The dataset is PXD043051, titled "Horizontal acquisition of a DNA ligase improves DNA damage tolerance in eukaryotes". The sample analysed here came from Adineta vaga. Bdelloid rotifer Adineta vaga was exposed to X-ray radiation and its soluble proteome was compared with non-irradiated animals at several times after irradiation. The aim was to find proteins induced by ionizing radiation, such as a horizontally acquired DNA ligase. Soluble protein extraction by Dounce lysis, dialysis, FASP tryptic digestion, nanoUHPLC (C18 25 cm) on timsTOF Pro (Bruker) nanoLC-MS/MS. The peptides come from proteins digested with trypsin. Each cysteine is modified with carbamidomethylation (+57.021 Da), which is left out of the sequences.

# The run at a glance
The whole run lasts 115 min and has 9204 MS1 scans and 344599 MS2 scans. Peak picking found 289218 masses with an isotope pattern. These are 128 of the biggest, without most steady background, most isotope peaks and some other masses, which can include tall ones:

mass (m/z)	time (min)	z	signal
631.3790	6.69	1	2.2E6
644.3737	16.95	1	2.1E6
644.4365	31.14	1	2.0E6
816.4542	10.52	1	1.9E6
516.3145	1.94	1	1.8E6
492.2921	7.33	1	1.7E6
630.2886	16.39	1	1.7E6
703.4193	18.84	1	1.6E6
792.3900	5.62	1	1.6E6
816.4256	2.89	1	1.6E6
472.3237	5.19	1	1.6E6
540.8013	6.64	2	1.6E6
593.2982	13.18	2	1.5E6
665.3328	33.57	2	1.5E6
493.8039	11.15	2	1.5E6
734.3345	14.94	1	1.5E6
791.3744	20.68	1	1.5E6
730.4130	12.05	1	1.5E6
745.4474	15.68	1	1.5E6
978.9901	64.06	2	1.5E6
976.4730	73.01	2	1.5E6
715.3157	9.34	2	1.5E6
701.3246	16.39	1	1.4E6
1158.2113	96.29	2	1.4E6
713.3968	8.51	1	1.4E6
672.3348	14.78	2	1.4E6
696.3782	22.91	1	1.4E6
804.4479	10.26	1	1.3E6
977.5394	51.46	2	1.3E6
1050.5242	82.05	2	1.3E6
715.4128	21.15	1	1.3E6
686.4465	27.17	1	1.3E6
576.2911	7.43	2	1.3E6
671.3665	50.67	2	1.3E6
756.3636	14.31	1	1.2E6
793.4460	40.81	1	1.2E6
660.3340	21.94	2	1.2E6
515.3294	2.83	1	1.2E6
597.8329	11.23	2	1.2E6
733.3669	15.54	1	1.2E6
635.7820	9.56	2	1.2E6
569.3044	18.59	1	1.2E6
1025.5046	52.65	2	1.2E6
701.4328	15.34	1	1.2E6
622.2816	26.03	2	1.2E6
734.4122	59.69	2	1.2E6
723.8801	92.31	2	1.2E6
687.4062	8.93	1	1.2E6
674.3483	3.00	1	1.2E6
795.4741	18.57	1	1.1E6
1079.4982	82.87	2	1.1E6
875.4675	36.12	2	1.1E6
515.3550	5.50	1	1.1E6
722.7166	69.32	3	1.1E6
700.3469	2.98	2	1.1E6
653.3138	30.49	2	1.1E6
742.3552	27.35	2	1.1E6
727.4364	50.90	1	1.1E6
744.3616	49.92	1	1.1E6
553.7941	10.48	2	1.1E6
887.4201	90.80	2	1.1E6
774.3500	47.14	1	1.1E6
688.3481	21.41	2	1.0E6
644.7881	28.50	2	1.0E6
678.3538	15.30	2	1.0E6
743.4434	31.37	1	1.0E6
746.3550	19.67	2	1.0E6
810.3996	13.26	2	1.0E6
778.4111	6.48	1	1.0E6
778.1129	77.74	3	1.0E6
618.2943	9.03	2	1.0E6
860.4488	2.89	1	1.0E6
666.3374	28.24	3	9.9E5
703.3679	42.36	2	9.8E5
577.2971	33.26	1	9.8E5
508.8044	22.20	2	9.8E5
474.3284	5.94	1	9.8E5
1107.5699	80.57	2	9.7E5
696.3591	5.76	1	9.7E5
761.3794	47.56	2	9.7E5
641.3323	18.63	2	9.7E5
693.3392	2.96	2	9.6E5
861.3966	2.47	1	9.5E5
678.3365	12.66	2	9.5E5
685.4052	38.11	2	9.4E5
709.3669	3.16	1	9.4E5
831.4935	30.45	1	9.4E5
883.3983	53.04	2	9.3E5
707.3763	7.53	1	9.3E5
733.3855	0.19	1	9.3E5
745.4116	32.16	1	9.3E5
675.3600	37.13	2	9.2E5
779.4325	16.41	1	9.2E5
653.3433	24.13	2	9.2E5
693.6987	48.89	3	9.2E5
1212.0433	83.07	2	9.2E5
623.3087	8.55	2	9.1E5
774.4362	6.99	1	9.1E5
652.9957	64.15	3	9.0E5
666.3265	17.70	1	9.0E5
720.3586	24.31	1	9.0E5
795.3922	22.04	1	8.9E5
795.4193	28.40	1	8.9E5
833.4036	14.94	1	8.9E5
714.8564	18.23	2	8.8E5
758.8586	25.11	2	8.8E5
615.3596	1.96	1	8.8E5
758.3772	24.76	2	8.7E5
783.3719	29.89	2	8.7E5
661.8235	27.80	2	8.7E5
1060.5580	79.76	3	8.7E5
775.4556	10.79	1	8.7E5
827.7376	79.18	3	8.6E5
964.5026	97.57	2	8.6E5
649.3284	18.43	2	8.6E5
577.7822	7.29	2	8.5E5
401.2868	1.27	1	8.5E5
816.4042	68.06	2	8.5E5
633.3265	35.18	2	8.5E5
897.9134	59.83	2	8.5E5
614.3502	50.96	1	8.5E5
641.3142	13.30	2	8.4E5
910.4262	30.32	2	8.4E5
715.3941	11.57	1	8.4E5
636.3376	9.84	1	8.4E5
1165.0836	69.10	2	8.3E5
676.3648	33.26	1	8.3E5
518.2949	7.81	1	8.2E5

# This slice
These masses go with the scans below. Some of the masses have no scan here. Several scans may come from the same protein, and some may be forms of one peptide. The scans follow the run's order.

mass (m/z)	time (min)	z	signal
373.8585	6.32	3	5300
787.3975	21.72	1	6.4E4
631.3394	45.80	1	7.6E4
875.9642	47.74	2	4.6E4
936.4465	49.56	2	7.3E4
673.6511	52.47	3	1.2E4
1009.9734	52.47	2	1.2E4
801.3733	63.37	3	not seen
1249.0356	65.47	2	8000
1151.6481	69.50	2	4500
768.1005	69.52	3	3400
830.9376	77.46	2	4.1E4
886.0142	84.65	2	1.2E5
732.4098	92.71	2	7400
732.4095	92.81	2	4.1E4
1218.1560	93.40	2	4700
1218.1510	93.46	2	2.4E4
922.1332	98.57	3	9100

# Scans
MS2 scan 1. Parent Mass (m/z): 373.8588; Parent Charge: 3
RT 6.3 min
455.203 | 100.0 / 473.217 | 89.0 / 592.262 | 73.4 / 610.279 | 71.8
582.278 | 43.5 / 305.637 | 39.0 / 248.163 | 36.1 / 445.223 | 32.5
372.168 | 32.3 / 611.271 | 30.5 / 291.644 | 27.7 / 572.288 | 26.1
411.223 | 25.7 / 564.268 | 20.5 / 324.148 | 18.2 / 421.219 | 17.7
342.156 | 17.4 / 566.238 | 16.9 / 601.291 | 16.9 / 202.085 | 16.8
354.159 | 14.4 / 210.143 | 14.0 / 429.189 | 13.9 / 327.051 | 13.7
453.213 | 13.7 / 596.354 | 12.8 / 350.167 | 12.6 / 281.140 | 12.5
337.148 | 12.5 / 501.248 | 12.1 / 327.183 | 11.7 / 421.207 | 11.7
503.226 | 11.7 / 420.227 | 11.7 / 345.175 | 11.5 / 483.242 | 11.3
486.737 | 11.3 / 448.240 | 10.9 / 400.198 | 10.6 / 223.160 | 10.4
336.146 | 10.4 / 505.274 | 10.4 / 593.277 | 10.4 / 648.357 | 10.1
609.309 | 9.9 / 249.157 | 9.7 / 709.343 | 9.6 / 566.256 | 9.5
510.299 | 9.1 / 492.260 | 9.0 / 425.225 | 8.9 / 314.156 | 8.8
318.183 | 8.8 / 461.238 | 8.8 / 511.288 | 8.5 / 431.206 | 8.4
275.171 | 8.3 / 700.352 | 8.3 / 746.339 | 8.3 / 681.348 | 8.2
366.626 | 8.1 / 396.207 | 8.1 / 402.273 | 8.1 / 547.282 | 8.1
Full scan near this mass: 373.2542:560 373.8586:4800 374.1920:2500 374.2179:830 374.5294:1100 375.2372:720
Proposed sequence: HSFTHVYTK - 0.99
Identified fragments:
- b4-H2O, 455.203
- b4, 473.217
- b5-H2O, 592.262
- b5, 610.279
- a5, 582.278
- b5²⁺, 305.637
- y2, 248.163
- a4, 445.223
- b3, 372.168
- y3, 411.223
- b3-H2O, 354.159
- internal-THVY, 501.248
- y8-NH3²⁺, 483.242
- y7²⁺, 448.240
- internal-HVY, 400.198
- b6, 709.343
- y4, 510.299
- a6, 681.348

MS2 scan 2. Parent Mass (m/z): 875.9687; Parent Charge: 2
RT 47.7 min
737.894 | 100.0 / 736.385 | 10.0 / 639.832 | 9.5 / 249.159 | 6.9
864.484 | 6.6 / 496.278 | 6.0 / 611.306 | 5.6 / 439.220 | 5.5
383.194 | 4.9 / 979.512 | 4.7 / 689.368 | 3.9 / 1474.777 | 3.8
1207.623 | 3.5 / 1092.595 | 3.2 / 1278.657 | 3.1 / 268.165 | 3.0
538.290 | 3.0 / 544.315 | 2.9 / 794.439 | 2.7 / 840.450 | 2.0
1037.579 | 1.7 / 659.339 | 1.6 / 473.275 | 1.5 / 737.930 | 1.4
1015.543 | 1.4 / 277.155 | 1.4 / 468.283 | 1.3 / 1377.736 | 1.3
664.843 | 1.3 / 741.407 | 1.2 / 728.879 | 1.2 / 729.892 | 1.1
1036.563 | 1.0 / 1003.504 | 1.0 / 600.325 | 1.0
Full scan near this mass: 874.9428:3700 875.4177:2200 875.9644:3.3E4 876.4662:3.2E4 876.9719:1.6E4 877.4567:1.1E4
Proposed sequence: YIPIAN[+0.9840]VDKPTVYEK - 0.90
Identified fragments:
- y13²⁺, 737.894
- y6, 736.385
- a2, 249.159
- y7, 864.484
- internal-PIAN[+0.9840]V, 496.278
- internal-PIAN[+0.9840]VD, 611.306
- y3, 439.220
- y8, 979.512
- y12²⁺, 689.368
- y13, 1474.777
- y4, 538.290
- y14²⁺, 794.439
- b9, 1015.543
- b2, 277.155
- y12, 1377.736

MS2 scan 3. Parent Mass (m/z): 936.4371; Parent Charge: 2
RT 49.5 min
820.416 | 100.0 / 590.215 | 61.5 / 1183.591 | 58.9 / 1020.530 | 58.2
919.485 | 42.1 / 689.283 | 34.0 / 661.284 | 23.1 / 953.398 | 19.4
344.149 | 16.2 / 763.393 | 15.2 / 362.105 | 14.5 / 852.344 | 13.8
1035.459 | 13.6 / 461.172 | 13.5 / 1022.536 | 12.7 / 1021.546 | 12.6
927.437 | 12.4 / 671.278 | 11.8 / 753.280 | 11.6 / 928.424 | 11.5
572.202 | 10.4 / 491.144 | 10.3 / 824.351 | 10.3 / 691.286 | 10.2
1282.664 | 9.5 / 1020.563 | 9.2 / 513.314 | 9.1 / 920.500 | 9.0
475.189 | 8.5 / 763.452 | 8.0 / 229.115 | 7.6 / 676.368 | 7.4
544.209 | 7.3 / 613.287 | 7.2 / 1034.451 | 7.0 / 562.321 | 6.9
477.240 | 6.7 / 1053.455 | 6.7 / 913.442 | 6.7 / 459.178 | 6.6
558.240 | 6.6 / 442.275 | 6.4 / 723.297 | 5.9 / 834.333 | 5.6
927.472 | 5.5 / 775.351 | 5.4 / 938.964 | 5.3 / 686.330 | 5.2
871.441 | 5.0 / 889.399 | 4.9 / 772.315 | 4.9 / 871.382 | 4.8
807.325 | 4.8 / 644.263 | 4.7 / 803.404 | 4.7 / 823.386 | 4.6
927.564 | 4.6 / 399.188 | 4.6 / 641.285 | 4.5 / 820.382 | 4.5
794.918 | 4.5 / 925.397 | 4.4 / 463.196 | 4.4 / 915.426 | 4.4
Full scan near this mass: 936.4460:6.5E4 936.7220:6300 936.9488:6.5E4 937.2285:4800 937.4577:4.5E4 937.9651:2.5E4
Proposed sequence: VEDMDVYTVGSNTNSLK - 0.99
Identified fragments:
- y8, 820.416
- b5, 590.215
- y11, 1183.591
- y10, 1020.530
- y9, 919.485
- b6, 689.283
- a6, 661.284
- b8, 953.398
- b3, 344.149
- y7, 763.393
- b7, 852.344
- internal-DMDV, 461.172
- parent-H2O²⁺, 927.437
- b6-H2O, 671.278
- b5-H2O, 572.202
- internal-EDMD, 491.144
- a7, 824.351
- y12, 1282.664
- b4, 475.189
- b2, 229.115
- y6, 676.368
- b9-H2O, 1034.451
- y5, 562.321
- b7-H2O, 834.333
- y8-NH3, 803.404
- a8, 925.397

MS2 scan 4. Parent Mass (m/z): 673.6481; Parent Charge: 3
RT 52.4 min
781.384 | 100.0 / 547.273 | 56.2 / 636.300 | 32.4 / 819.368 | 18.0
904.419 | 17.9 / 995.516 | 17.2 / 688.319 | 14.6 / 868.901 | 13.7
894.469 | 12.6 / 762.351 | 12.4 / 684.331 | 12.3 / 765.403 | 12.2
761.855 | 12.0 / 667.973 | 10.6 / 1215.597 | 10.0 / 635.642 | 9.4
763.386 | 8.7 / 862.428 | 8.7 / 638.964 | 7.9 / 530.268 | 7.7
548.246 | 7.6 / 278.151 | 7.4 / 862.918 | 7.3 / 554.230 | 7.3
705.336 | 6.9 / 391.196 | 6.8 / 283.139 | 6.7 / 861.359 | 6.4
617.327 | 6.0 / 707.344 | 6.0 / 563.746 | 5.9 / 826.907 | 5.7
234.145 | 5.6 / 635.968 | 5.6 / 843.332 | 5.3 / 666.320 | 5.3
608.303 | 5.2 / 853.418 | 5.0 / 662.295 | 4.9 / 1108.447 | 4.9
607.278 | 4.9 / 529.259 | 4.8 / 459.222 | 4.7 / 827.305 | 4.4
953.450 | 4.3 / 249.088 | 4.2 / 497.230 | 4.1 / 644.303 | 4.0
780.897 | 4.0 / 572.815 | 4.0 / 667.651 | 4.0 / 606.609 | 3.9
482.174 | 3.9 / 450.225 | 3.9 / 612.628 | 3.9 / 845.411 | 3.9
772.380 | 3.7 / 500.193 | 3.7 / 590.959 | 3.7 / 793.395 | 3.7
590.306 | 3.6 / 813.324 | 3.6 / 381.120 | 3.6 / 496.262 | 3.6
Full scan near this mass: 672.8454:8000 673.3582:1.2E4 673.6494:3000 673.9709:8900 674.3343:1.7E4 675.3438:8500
Proposed sequence: NPAVDFCGYTIPHPSESK - 0.99
Identified fragments:
- y7, 781.384
- y5, 547.273
- y14²⁺, 819.368
- y16²⁺, 904.419
- y9, 995.516
- y12²⁺, 688.319
- y15²⁺, 868.901
- y8, 894.469
- y13²⁺ M+1, 762.351
- y6, 684.331
- y13²⁺, 761.855
- parent-NH3³⁺, 667.973
- y11, 1215.597
- internal-PHPSE, 548.246
- y7²⁺, 391.196
- b3, 283.139
- b8, 861.359
- y2, 234.145
- y6-H2O, 666.320
- y11²⁺, 608.303
- b10-NH3, 1108.447
- y5-H2O, 529.259
- b5, 497.230
- b6, 644.303
- parent-H2O³⁺, 667.651
- internal-CGYT, 482.174
- internal-CGY, 381.120

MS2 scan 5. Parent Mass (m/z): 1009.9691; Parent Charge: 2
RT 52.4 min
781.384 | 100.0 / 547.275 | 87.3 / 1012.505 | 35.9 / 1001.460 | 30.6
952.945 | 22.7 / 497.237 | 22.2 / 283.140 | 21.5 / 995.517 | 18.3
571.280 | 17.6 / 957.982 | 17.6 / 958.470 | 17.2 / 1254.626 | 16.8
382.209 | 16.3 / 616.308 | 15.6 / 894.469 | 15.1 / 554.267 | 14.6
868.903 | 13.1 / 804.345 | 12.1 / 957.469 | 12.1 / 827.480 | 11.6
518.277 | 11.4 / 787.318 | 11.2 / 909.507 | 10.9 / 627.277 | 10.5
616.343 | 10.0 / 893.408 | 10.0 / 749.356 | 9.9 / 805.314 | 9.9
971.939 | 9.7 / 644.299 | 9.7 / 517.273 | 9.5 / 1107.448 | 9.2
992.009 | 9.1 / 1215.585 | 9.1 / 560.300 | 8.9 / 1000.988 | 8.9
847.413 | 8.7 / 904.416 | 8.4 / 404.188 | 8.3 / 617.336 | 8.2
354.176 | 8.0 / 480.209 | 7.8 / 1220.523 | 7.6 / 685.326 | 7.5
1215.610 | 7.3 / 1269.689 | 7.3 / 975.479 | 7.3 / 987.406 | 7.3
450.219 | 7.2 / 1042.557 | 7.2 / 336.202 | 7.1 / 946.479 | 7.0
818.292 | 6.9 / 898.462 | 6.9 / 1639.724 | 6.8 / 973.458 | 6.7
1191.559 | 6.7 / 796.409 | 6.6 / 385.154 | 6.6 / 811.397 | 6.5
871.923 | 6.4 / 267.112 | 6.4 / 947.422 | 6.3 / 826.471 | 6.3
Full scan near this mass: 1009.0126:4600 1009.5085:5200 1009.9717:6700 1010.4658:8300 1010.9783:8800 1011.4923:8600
The same neutral mass as scan 4, at another charge and at about the same time. The peaks in common include scan 4's b6, y5, y7, y8, y9, y11, y15²⁺ and y16²⁺.
Proposed sequence: NPAVDFCGYTIPHPSESK - 0.99
Identified fragments:
- y7, 781.384
- y5, 547.275
- parent-NH3²⁺, 1001.460
- y17²⁺, 952.945
- b5, 497.237
- b3, 283.140
- y9, 995.517
- y10-NH3²⁺, 571.280
- b4, 382.209
- a6, 616.308
- y8, 894.469
- y15²⁺, 868.903
- b7, 804.345
- b7-NH3, 787.318
- b6-NH3, 627.277
- b16²⁺, 893.408
- b6, 644.299
- b10-H2O, 1107.448
- y16²⁺, 904.416
- b5-NH3, 480.209
- y11, 1215.610
- y4, 450.219
- b15-NH3, 1639.724

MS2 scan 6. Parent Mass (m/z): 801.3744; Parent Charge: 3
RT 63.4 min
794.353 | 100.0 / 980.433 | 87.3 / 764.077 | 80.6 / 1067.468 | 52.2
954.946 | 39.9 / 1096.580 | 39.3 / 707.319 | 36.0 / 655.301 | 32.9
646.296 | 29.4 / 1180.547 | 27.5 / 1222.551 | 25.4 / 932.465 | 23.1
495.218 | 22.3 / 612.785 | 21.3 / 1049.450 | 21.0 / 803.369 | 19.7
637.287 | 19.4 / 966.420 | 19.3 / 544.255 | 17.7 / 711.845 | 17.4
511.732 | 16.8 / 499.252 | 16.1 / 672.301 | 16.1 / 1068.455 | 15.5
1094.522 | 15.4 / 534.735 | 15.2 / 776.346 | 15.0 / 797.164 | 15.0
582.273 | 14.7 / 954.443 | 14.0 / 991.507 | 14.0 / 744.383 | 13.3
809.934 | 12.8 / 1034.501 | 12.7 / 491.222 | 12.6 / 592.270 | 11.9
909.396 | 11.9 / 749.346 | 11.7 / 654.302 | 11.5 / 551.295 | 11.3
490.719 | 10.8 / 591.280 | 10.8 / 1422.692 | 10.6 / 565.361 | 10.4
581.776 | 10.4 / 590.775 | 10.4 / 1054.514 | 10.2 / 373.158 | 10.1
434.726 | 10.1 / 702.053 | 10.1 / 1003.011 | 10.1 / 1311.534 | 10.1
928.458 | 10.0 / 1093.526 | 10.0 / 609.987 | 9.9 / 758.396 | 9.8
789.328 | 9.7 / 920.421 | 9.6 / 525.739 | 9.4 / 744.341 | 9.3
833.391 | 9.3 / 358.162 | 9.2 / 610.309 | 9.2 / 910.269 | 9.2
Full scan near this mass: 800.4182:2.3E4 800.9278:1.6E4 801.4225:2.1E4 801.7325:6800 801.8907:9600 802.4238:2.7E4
Proposed sequence: EIDHPTTDGTLELWSYEMHK - 0.99
Identified fragments:
- y7, 980.433
- b10, 1067.468
- y5, 707.319
- b12²⁺, 655.301
- b12-H2O²⁺, 646.296
- b11, 1180.547
- y9, 1222.551
- b4, 495.218
- b10-H2O, 1049.450
- b9, 966.420
- y4, 544.255
- b13²⁺, 711.845
- b7-H2O, 776.346
- b11-H2O²⁺ M+1, 582.273
- y16²⁺, 954.443
- y7²⁺ M+1, 491.222
- b5, 592.270
- b8, 909.396
- y7²⁺, 490.719
- b11²⁺ M+1, 591.280
- b13, 1422.692
- b11-H2O²⁺, 581.776
- b11²⁺, 590.775
- y8, 1093.526
- b3, 358.162

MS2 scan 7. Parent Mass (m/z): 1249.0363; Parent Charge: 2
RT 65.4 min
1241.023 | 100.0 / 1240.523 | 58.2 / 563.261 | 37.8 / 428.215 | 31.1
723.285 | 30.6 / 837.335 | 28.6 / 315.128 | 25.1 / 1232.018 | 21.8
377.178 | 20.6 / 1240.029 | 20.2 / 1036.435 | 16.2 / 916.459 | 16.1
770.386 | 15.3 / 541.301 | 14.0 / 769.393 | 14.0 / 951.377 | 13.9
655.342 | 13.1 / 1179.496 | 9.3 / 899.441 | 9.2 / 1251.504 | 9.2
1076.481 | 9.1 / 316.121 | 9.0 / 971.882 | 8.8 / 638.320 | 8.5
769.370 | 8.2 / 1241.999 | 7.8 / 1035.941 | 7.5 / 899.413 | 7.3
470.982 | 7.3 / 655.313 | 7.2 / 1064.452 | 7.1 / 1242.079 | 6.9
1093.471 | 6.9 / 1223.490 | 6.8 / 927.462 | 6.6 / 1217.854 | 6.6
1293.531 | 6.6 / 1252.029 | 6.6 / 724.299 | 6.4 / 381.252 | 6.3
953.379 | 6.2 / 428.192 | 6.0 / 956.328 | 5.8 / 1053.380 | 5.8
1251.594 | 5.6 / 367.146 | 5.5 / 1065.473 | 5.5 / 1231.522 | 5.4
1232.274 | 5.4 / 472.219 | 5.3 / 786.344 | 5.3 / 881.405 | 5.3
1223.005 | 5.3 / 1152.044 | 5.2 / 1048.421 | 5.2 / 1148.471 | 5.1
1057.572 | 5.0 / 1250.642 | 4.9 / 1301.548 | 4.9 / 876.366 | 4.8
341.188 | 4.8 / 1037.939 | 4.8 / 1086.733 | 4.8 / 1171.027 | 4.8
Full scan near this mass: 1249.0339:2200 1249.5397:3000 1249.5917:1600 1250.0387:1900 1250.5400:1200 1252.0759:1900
Proposed sequence: ANEILNNFCQNDLNNCWSDR - 0.99
Identified fragments:
- parent-NH3²⁺ M+1, 1241.023
- parent-NH3²⁺, 1240.523
- y4, 563.261
- b4, 428.215
- y5, 723.285
- y6, 837.335
- b3, 315.128
- y3, 377.178
- parent-H2O²⁺, 1240.029
- b8, 916.459
- b5, 541.301
- b7, 769.393
- y7, 951.377
- b6, 655.342
- y9, 1179.496
- b9, 1076.481
- b6-NH3, 638.320
- b8-NH3, 899.413
- y8, 1064.452
- y10, 1293.531
- b11-NH3, 1301.548

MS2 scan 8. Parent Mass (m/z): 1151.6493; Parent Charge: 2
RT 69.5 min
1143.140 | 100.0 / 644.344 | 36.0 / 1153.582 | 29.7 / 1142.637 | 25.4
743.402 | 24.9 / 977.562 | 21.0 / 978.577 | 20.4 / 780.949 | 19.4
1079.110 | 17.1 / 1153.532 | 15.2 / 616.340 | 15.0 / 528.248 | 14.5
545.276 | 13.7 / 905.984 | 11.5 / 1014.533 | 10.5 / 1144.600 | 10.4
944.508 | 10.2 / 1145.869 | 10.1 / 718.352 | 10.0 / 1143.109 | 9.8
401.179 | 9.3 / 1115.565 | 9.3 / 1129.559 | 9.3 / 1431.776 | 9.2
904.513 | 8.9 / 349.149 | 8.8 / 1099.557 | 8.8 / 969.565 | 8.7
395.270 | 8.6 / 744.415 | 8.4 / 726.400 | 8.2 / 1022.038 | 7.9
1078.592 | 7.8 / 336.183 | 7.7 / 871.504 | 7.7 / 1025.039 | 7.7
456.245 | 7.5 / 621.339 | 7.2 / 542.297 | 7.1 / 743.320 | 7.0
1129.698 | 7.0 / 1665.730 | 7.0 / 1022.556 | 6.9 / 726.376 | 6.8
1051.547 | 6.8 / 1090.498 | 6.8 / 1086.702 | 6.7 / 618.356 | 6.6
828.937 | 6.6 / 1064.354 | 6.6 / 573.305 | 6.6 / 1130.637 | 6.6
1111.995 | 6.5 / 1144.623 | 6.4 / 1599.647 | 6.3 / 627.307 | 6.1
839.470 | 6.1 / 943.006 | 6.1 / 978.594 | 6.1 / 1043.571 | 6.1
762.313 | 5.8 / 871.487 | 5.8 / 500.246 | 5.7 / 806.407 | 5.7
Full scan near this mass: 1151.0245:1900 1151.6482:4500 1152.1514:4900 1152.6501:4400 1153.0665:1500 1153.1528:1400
Proposed sequence: QGYPVVVKPTLGCATSGLTLIK - 0.90
Identified fragments:
- parent-NH3²⁺, 1143.140
- b6, 644.344
- parent-H2O²⁺, 1142.637
- b7, 743.402
- y19²⁺, 977.562
- y21-NH3²⁺, 1079.110
- a6, 616.340
- b5-NH3, 528.248
- b5, 545.276
- b18-H2O²⁺, 905.984
- y14, 1431.776
- b3, 349.149
- b20²⁺, 1022.038
- b21²⁺, 1078.592
- b8, 871.504
- b7-NH3, 726.376
- b6-NH3, 627.307

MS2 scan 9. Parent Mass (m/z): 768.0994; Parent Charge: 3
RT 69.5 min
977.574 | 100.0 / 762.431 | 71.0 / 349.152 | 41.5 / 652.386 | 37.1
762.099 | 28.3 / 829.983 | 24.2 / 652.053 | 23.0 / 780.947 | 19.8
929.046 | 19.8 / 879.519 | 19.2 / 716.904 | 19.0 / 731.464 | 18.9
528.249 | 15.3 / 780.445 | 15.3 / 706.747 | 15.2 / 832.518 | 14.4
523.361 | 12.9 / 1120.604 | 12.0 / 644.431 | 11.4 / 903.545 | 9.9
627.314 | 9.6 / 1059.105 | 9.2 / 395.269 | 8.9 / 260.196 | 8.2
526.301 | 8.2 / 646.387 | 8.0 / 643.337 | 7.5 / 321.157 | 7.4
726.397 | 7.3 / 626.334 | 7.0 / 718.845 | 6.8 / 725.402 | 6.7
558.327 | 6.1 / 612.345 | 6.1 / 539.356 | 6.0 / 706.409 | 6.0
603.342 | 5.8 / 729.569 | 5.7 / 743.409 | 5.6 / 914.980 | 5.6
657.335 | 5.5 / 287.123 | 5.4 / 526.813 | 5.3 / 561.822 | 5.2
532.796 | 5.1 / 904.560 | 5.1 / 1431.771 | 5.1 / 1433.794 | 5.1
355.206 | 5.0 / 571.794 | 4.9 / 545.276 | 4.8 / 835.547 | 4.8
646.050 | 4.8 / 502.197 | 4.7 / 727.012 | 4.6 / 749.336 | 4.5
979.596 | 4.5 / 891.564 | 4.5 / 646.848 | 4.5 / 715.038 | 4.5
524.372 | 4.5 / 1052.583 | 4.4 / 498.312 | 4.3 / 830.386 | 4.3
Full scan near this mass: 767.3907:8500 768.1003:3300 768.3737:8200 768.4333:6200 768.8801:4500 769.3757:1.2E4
Same neutral mass as scan 8, in a different charge state and at about the same time. Recurring here: scan 8's b3, b5, b7, y14 and y19²⁺.
Proposed sequence: QGYPVVVKPTLGCATSGLTLIK - 0.99
Identified fragments:
- y19²⁺, 977.574
- parent-NH3³⁺, 762.431
- b3, 349.152
- y19³⁺ M+1, 652.386
- parent-H2O³⁺, 762.099
- y16²⁺, 829.983
- y19³⁺, 652.053
- y15²⁺ M+1, 780.947
- y18²⁺, 929.046
- y17²⁺, 879.519
- y7, 731.464
- b5-NH3, 528.249
- y15²⁺, 780.445
- y8, 832.518
- internal-PVVVK, 523.361
- y11, 1120.604
- y6, 644.431
- y9, 903.545
- b6-NH3, 627.314
- y20²⁺, 1059.105
- y2, 260.196
- b10-H2O²⁺, 526.301
- a3, 321.157
- b6-H2O, 626.334
- b7-H2O, 725.402
- y20³⁺, 706.409
- b7, 743.409
- b18²⁺, 914.980
- y14, 1431.771
- b5, 545.276
- b10-NH3, 1052.583

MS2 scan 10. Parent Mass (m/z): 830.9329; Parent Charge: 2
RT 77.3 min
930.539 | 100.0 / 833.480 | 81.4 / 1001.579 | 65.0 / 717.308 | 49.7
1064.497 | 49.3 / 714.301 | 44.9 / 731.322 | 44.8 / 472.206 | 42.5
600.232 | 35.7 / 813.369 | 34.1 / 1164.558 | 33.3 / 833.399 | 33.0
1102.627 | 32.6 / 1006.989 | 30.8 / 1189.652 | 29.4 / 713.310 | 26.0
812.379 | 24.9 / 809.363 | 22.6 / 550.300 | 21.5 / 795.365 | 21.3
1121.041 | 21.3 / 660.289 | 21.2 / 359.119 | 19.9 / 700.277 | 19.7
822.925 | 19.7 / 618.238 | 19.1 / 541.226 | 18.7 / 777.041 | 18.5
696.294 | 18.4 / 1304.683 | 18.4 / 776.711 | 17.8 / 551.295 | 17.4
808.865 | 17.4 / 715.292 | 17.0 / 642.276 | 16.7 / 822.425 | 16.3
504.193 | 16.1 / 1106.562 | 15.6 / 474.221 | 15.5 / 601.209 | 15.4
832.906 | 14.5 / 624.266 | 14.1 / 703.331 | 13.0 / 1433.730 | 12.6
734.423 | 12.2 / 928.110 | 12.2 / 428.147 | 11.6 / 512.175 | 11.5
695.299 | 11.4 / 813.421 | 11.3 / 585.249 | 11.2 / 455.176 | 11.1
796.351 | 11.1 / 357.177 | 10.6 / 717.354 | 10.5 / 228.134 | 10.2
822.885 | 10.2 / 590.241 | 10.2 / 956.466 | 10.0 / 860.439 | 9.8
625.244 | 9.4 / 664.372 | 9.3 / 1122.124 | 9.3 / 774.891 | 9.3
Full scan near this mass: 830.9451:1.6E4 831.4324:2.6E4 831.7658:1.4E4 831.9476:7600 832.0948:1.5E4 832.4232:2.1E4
Proposed sequence: not identified

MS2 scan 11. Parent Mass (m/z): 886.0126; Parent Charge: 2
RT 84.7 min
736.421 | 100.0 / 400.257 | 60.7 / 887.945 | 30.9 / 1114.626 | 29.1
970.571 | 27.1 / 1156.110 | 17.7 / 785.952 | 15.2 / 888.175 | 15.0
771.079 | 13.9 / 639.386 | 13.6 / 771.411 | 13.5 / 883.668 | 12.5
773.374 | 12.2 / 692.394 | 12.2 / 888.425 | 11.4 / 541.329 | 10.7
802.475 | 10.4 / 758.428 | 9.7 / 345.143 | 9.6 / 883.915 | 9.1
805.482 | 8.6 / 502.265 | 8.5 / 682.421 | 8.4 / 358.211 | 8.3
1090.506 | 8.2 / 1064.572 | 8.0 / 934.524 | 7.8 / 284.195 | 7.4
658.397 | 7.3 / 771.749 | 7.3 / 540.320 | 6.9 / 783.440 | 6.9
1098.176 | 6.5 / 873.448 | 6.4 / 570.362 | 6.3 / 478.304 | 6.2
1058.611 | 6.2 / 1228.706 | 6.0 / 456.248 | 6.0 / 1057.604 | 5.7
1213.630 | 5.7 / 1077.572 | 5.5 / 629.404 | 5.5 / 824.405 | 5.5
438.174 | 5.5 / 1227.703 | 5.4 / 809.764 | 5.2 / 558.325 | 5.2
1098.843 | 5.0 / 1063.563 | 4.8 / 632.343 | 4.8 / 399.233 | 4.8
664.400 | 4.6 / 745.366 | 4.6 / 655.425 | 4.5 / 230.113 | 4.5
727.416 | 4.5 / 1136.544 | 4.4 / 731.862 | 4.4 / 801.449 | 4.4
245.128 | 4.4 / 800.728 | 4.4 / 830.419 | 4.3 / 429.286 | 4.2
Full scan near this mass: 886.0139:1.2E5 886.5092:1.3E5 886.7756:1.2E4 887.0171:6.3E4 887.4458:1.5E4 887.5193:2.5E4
Proposed sequence: ISVPFIGSPAPQVIFAK - 0.99
Identified fragments:
- y14²⁺, 736.421
- y11, 1114.626
- y9, 970.571
- y15²⁺, 785.952
- b6-H2O, 639.386
- y7, 802.475
- internal-PFIGS, 502.265
- internal-PFI, 358.211
- b8-H2O, 783.440
- y4, 478.304
- y10 M+1, 1058.611
- y12 M+1, 1228.706
- y10, 1057.604
- y12, 1227.703
- y14-H2O²⁺, 727.416
- b8, 801.449

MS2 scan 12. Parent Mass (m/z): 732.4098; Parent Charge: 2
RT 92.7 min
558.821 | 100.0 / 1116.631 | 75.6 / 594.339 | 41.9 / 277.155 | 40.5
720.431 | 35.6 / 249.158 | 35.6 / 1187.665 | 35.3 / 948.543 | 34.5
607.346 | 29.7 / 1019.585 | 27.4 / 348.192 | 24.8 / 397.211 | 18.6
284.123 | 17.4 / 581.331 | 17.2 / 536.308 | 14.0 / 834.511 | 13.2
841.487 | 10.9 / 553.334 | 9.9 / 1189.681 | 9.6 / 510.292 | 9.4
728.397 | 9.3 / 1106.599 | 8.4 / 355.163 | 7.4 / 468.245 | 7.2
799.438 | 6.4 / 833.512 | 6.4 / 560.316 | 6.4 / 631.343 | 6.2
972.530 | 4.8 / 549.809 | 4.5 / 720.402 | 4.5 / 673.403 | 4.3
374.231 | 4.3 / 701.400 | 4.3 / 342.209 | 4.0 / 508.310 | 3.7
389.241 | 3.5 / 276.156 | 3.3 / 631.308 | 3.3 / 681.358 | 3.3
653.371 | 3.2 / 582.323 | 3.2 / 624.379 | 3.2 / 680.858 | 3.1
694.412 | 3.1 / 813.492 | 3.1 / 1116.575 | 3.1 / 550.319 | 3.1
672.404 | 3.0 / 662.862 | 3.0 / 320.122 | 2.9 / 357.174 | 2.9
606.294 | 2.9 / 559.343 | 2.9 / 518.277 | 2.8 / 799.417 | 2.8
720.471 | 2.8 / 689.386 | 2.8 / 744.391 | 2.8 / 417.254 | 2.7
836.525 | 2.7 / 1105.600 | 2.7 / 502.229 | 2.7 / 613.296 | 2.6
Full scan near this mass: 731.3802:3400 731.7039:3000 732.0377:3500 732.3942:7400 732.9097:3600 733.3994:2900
Proposed sequence: LYAPADLIAFIEK - 0.99
Identified fragments:
- y10²⁺, 558.821
- y10, 1116.631
- y11²⁺, 594.339
- b2, 277.155
- y6, 720.431
- a2, 249.158
- y11, 1187.665
- y8, 948.543
- y5, 607.346
- y9, 1019.585
- b3, 348.192
- internal-PADL, 397.211
- internal-PAD, 284.123
- internal-PADLIA, 581.331
- y4, 536.308
- y9²⁺, 510.292
- internal-APAD, 355.163
- y7, 833.512
- y10-H2O²⁺, 549.809
- y3, 389.241
- y2, 276.156
- b6, 631.308
- b7, 744.391
- b6-H2O, 613.296

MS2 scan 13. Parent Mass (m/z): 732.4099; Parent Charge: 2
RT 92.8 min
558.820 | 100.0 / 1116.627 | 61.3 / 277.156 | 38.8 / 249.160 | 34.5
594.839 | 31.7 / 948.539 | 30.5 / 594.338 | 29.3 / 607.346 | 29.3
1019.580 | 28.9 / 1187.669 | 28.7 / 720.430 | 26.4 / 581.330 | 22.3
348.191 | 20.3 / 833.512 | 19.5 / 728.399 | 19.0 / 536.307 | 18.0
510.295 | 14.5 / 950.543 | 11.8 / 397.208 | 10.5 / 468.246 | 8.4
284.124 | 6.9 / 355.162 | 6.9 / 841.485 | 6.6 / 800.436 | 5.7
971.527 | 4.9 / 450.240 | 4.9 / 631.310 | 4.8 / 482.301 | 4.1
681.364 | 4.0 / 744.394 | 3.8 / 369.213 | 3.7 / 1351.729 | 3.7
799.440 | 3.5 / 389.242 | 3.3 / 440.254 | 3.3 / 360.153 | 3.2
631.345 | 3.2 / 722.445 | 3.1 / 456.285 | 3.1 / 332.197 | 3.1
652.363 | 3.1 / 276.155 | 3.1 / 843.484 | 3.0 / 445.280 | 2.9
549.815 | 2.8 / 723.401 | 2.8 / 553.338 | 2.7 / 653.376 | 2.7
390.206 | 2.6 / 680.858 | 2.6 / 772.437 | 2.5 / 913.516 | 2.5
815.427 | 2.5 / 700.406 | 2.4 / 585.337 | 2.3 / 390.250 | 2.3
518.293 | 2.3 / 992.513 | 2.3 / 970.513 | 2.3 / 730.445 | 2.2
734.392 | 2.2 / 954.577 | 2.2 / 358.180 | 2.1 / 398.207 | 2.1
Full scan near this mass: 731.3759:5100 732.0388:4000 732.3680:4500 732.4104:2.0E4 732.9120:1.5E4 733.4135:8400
Same precursor as scan 12 and at about the same time. Shared peaks include scan 12's y7, y8, y9, y9²⁺, y10, y10²⁺, y11 and y11²⁺.
Proposed sequence: LYAPADLIAFIEK - 0.99
Identified fragments:
- y10²⁺, 558.820
- y10, 1116.627
- b2, 277.156
- a2, 249.160
- y11²⁺ M+1, 594.839
- y8, 948.539
- y11²⁺, 594.338
- y5, 607.346
- y9, 1019.580
- y11, 1187.669
- y6, 720.430
- internal-PADLIA, 581.330
- b3, 348.191
- y7, 833.512
- y4, 536.307
- y9²⁺, 510.295
- internal-PADL, 397.208
- internal-PAD, 284.124
- internal-APAD, 355.162
- b6, 631.310
- b7, 744.394
- y3, 389.242
- internal-IAF, 332.197
- y2, 276.155
- internal-LIAF, 445.280
- y10-H2O²⁺, 549.815
- parent-H2O²⁺, 723.401
- internal-FIE, 390.206
- y11-H2O²⁺, 585.337
- y4-H2O, 518.293

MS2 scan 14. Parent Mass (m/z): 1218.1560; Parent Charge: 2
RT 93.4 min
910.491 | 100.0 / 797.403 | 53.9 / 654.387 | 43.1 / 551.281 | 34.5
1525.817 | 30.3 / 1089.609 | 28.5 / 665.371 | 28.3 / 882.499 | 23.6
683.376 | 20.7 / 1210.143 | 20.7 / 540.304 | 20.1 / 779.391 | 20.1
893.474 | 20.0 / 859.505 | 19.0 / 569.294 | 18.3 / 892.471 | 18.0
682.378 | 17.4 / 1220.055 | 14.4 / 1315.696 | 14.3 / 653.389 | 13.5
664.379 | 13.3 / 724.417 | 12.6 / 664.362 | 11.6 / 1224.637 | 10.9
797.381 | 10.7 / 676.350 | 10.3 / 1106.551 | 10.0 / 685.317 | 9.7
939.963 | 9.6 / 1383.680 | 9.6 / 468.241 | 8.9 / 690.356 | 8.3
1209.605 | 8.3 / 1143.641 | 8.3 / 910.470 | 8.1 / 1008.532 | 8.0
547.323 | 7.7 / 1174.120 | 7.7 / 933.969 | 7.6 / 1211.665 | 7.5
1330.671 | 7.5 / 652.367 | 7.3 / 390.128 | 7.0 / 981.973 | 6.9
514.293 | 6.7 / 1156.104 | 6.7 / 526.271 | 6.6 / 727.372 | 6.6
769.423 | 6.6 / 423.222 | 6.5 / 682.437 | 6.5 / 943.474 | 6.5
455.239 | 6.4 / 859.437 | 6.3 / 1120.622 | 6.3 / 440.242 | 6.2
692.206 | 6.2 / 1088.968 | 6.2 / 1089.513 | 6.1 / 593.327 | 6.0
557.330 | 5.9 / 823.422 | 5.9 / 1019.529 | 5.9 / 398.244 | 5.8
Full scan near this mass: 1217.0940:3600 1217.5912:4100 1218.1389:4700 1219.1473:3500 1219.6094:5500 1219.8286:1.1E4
Proposed sequence: AGEPLTIDLPIDGSPTPTITWIK - 0.90
Identified fragments:
- b9, 910.491
- b8, 797.403
- b6-H2O, 551.281
- y14, 1525.817
- y20²⁺, 1089.609
- a9, 882.499
- internal-PLTID, 540.304
- b8-H2O, 779.391
- b9-H2O M+1, 893.474
- b6, 569.294
- b9-H2O, 892.471
- b7, 682.378
- y12, 1315.696
- internal-PLTIDL, 653.389
- b7-H2O, 664.362
- b5, 468.241
- y10, 1143.641
- y4, 547.323
- y22-NH3²⁺, 1174.120
- b11, 1120.622

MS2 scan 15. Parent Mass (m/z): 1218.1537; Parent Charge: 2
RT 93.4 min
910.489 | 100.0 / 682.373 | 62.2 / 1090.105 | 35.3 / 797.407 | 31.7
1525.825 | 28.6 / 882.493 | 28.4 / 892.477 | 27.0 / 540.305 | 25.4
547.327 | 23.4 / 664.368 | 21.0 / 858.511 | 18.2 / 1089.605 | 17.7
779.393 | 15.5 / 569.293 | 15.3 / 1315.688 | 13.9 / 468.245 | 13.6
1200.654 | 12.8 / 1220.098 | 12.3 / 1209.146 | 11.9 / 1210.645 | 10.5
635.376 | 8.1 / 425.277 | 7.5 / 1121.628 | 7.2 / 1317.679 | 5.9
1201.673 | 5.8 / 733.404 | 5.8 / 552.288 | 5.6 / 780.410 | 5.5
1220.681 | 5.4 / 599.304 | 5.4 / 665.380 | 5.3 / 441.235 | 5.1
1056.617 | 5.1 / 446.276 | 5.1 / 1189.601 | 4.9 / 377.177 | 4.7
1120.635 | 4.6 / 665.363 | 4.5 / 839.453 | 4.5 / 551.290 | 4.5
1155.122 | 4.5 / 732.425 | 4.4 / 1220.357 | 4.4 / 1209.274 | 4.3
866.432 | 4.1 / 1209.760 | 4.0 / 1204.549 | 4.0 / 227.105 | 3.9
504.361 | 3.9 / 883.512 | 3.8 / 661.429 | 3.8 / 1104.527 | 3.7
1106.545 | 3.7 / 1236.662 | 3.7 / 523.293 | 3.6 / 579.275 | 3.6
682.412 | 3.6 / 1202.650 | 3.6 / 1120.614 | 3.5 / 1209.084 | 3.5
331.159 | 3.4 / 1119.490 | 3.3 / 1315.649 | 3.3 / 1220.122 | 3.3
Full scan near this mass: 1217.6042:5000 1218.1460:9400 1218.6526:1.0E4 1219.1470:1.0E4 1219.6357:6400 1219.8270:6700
The same precursor as scan 14 and at about the same time. Recurring here: that scan's b7, b8, b9, b11, y4, y12, y14 and y20²⁺.
Proposed sequence: AGEPLTIDLPIDGSPTPTITWIK - 0.99
Identified fragments:
- b9, 910.489
- b7, 682.373
- y20²⁺ M+1, 1090.105
- b8, 797.407
- y14, 1525.825
- a9, 882.493
- b9-H2O, 892.477
- internal-PLTID, 540.305
- y4, 547.327
- b7-H2O, 664.368
- y7, 858.511
- y20²⁺, 1089.605
- b8-H2O, 779.393
- b6, 569.293
- y12, 1315.688
- b5, 468.245
- y11, 1200.654
- parent-H2O²⁺, 1209.146
- internal-PLTI, 425.277
- internal-EPLT, 441.235
- y9, 1056.617
- y3, 446.276
- b11, 1120.635
- b6-H2O, 551.290

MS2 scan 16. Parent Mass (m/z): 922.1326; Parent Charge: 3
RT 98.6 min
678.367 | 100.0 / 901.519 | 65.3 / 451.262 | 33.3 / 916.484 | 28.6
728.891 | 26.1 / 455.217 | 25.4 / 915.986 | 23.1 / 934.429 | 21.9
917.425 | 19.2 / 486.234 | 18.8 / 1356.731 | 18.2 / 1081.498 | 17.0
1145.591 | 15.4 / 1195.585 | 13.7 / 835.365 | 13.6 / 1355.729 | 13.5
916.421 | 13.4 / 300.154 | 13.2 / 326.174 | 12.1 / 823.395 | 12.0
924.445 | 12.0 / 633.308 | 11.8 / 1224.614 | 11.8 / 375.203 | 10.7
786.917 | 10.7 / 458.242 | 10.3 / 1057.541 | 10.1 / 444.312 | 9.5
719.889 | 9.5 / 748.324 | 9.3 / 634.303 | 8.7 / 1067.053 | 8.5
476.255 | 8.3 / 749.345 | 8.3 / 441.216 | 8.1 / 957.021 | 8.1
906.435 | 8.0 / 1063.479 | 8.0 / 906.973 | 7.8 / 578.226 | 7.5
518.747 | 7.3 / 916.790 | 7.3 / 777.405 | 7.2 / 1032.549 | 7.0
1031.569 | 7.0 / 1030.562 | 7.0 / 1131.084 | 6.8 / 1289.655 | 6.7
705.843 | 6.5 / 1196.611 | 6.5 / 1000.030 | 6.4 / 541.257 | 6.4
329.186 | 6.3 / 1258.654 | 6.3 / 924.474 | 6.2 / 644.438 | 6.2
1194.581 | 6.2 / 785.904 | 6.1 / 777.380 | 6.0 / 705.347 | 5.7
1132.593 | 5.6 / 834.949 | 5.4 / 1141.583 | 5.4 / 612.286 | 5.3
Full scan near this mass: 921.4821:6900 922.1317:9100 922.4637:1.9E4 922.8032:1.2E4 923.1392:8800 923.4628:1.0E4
Proposed sequence: GFEWFDSVLINTPLDEPCTVALIK - 0.90
Identified fragments:
- y12²⁺, 678.367
- y8, 901.519
- y8²⁺, 451.262
- y13²⁺, 728.891
- internal-PLDE, 455.217
- y12 M+1, 1356.731
- b9, 1081.498
- y10, 1145.591
- y12, 1355.729
- internal-PLD, 326.174
- y4, 444.312
- y13-H2O²⁺, 719.889
- b9-H2O, 1063.479
- internal-EWFD, 578.226
- y14-NH3²⁺, 777.405
- y9 M+1, 1031.569
- y9, 1030.562
- y11, 1258.654
- y6, 644.438
- b10, 1194.581
- y14²⁺, 785.904

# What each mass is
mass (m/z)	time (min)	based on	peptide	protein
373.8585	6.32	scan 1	HSFTHVYTK	ATP-grasp domain-containing protein (A0A815RXH7)
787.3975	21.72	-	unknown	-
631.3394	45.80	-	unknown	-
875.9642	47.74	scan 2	YIPIAN[+0.9840]VDKPTVYEK	ATP-grasp domain-containing protein (A0A815RXH7)
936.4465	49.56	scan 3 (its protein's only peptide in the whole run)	VEDMDVYTVGSNTNSLK	Carboxymethylenebutenolidase homolog (A0A819ME64) (rests on one peptide)
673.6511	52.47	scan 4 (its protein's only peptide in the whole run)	NPAVDFCGYTIPHPSESK	DNA-directed RNA polymerases I and III subunit RPAC2 (A0A815CNA5) (rests on one peptide)
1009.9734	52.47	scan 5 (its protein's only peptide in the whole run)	NPAVDFCGYTIPHPSESK	DNA-directed RNA polymerases I and III subunit RPAC2 (A0A815CNA5) (rests on one peptide)
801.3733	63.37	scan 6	EIDHPTTDGTLELWSYEMHK	ATP-grasp domain-containing protein (A0A815RXH7)
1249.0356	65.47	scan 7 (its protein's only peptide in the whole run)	ANEILNNFCQNDLNNCWSDR	Methyltransferase type 11 domain-containing protein (A0A814FJT8) (rests on one peptide)
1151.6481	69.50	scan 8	QGYPVVVKPTLGCATSGLTLIK	ATP-grasp domain-containing protein (A0A815RXH7)
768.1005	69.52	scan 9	QGYPVVVKPTLGCATSGLTLIK	ATP-grasp domain-containing protein (A0A815RXH7)
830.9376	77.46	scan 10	unknown	-
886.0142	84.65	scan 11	ISVPFIGSPAPQVIFAK	non-specific serine/threonine protein kinase (A0A815JVF5)
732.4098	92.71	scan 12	LYAPADLIAFIEK	ATP-grasp domain-containing protein (A0A815RXH7)
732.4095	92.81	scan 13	LYAPADLIAFIEK	ATP-grasp domain-containing protein (A0A815RXH7)
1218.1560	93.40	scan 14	AGEPLTIDLPIDGSPTPTITWIK	non-specific serine/threonine protein kinase (A0A815JVF5)
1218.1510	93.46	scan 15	AGEPLTIDLPIDGSPTPTITWIK	non-specific serine/threonine protein kinase (A0A815JVF5)
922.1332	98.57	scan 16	GFEWFDSVLINTPLDEPCTVALIK	ATP-grasp domain-containing protein (A0A815RXH7)

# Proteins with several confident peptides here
- Scans 1, 2, 6, 8, 9, 12, 13 and 16: 6 peptides of ATP-grasp domain-containing protein (EDS130_LOCUS18536, A0A815RXH7, Adineta ricciae). These scans cover residues 59-78, 80-88, 140-174, 383-397 and 426-449 of its 461 residues.
- Scans 11, 14 and 15: 2 peptides of non-specific serine/threonine protein kinase (QVE165_LOCUS35830, A0A815JVF5, Adineta steineri). These scans cover residues 1674-1696 and 2377-2393 of its 3923 residues.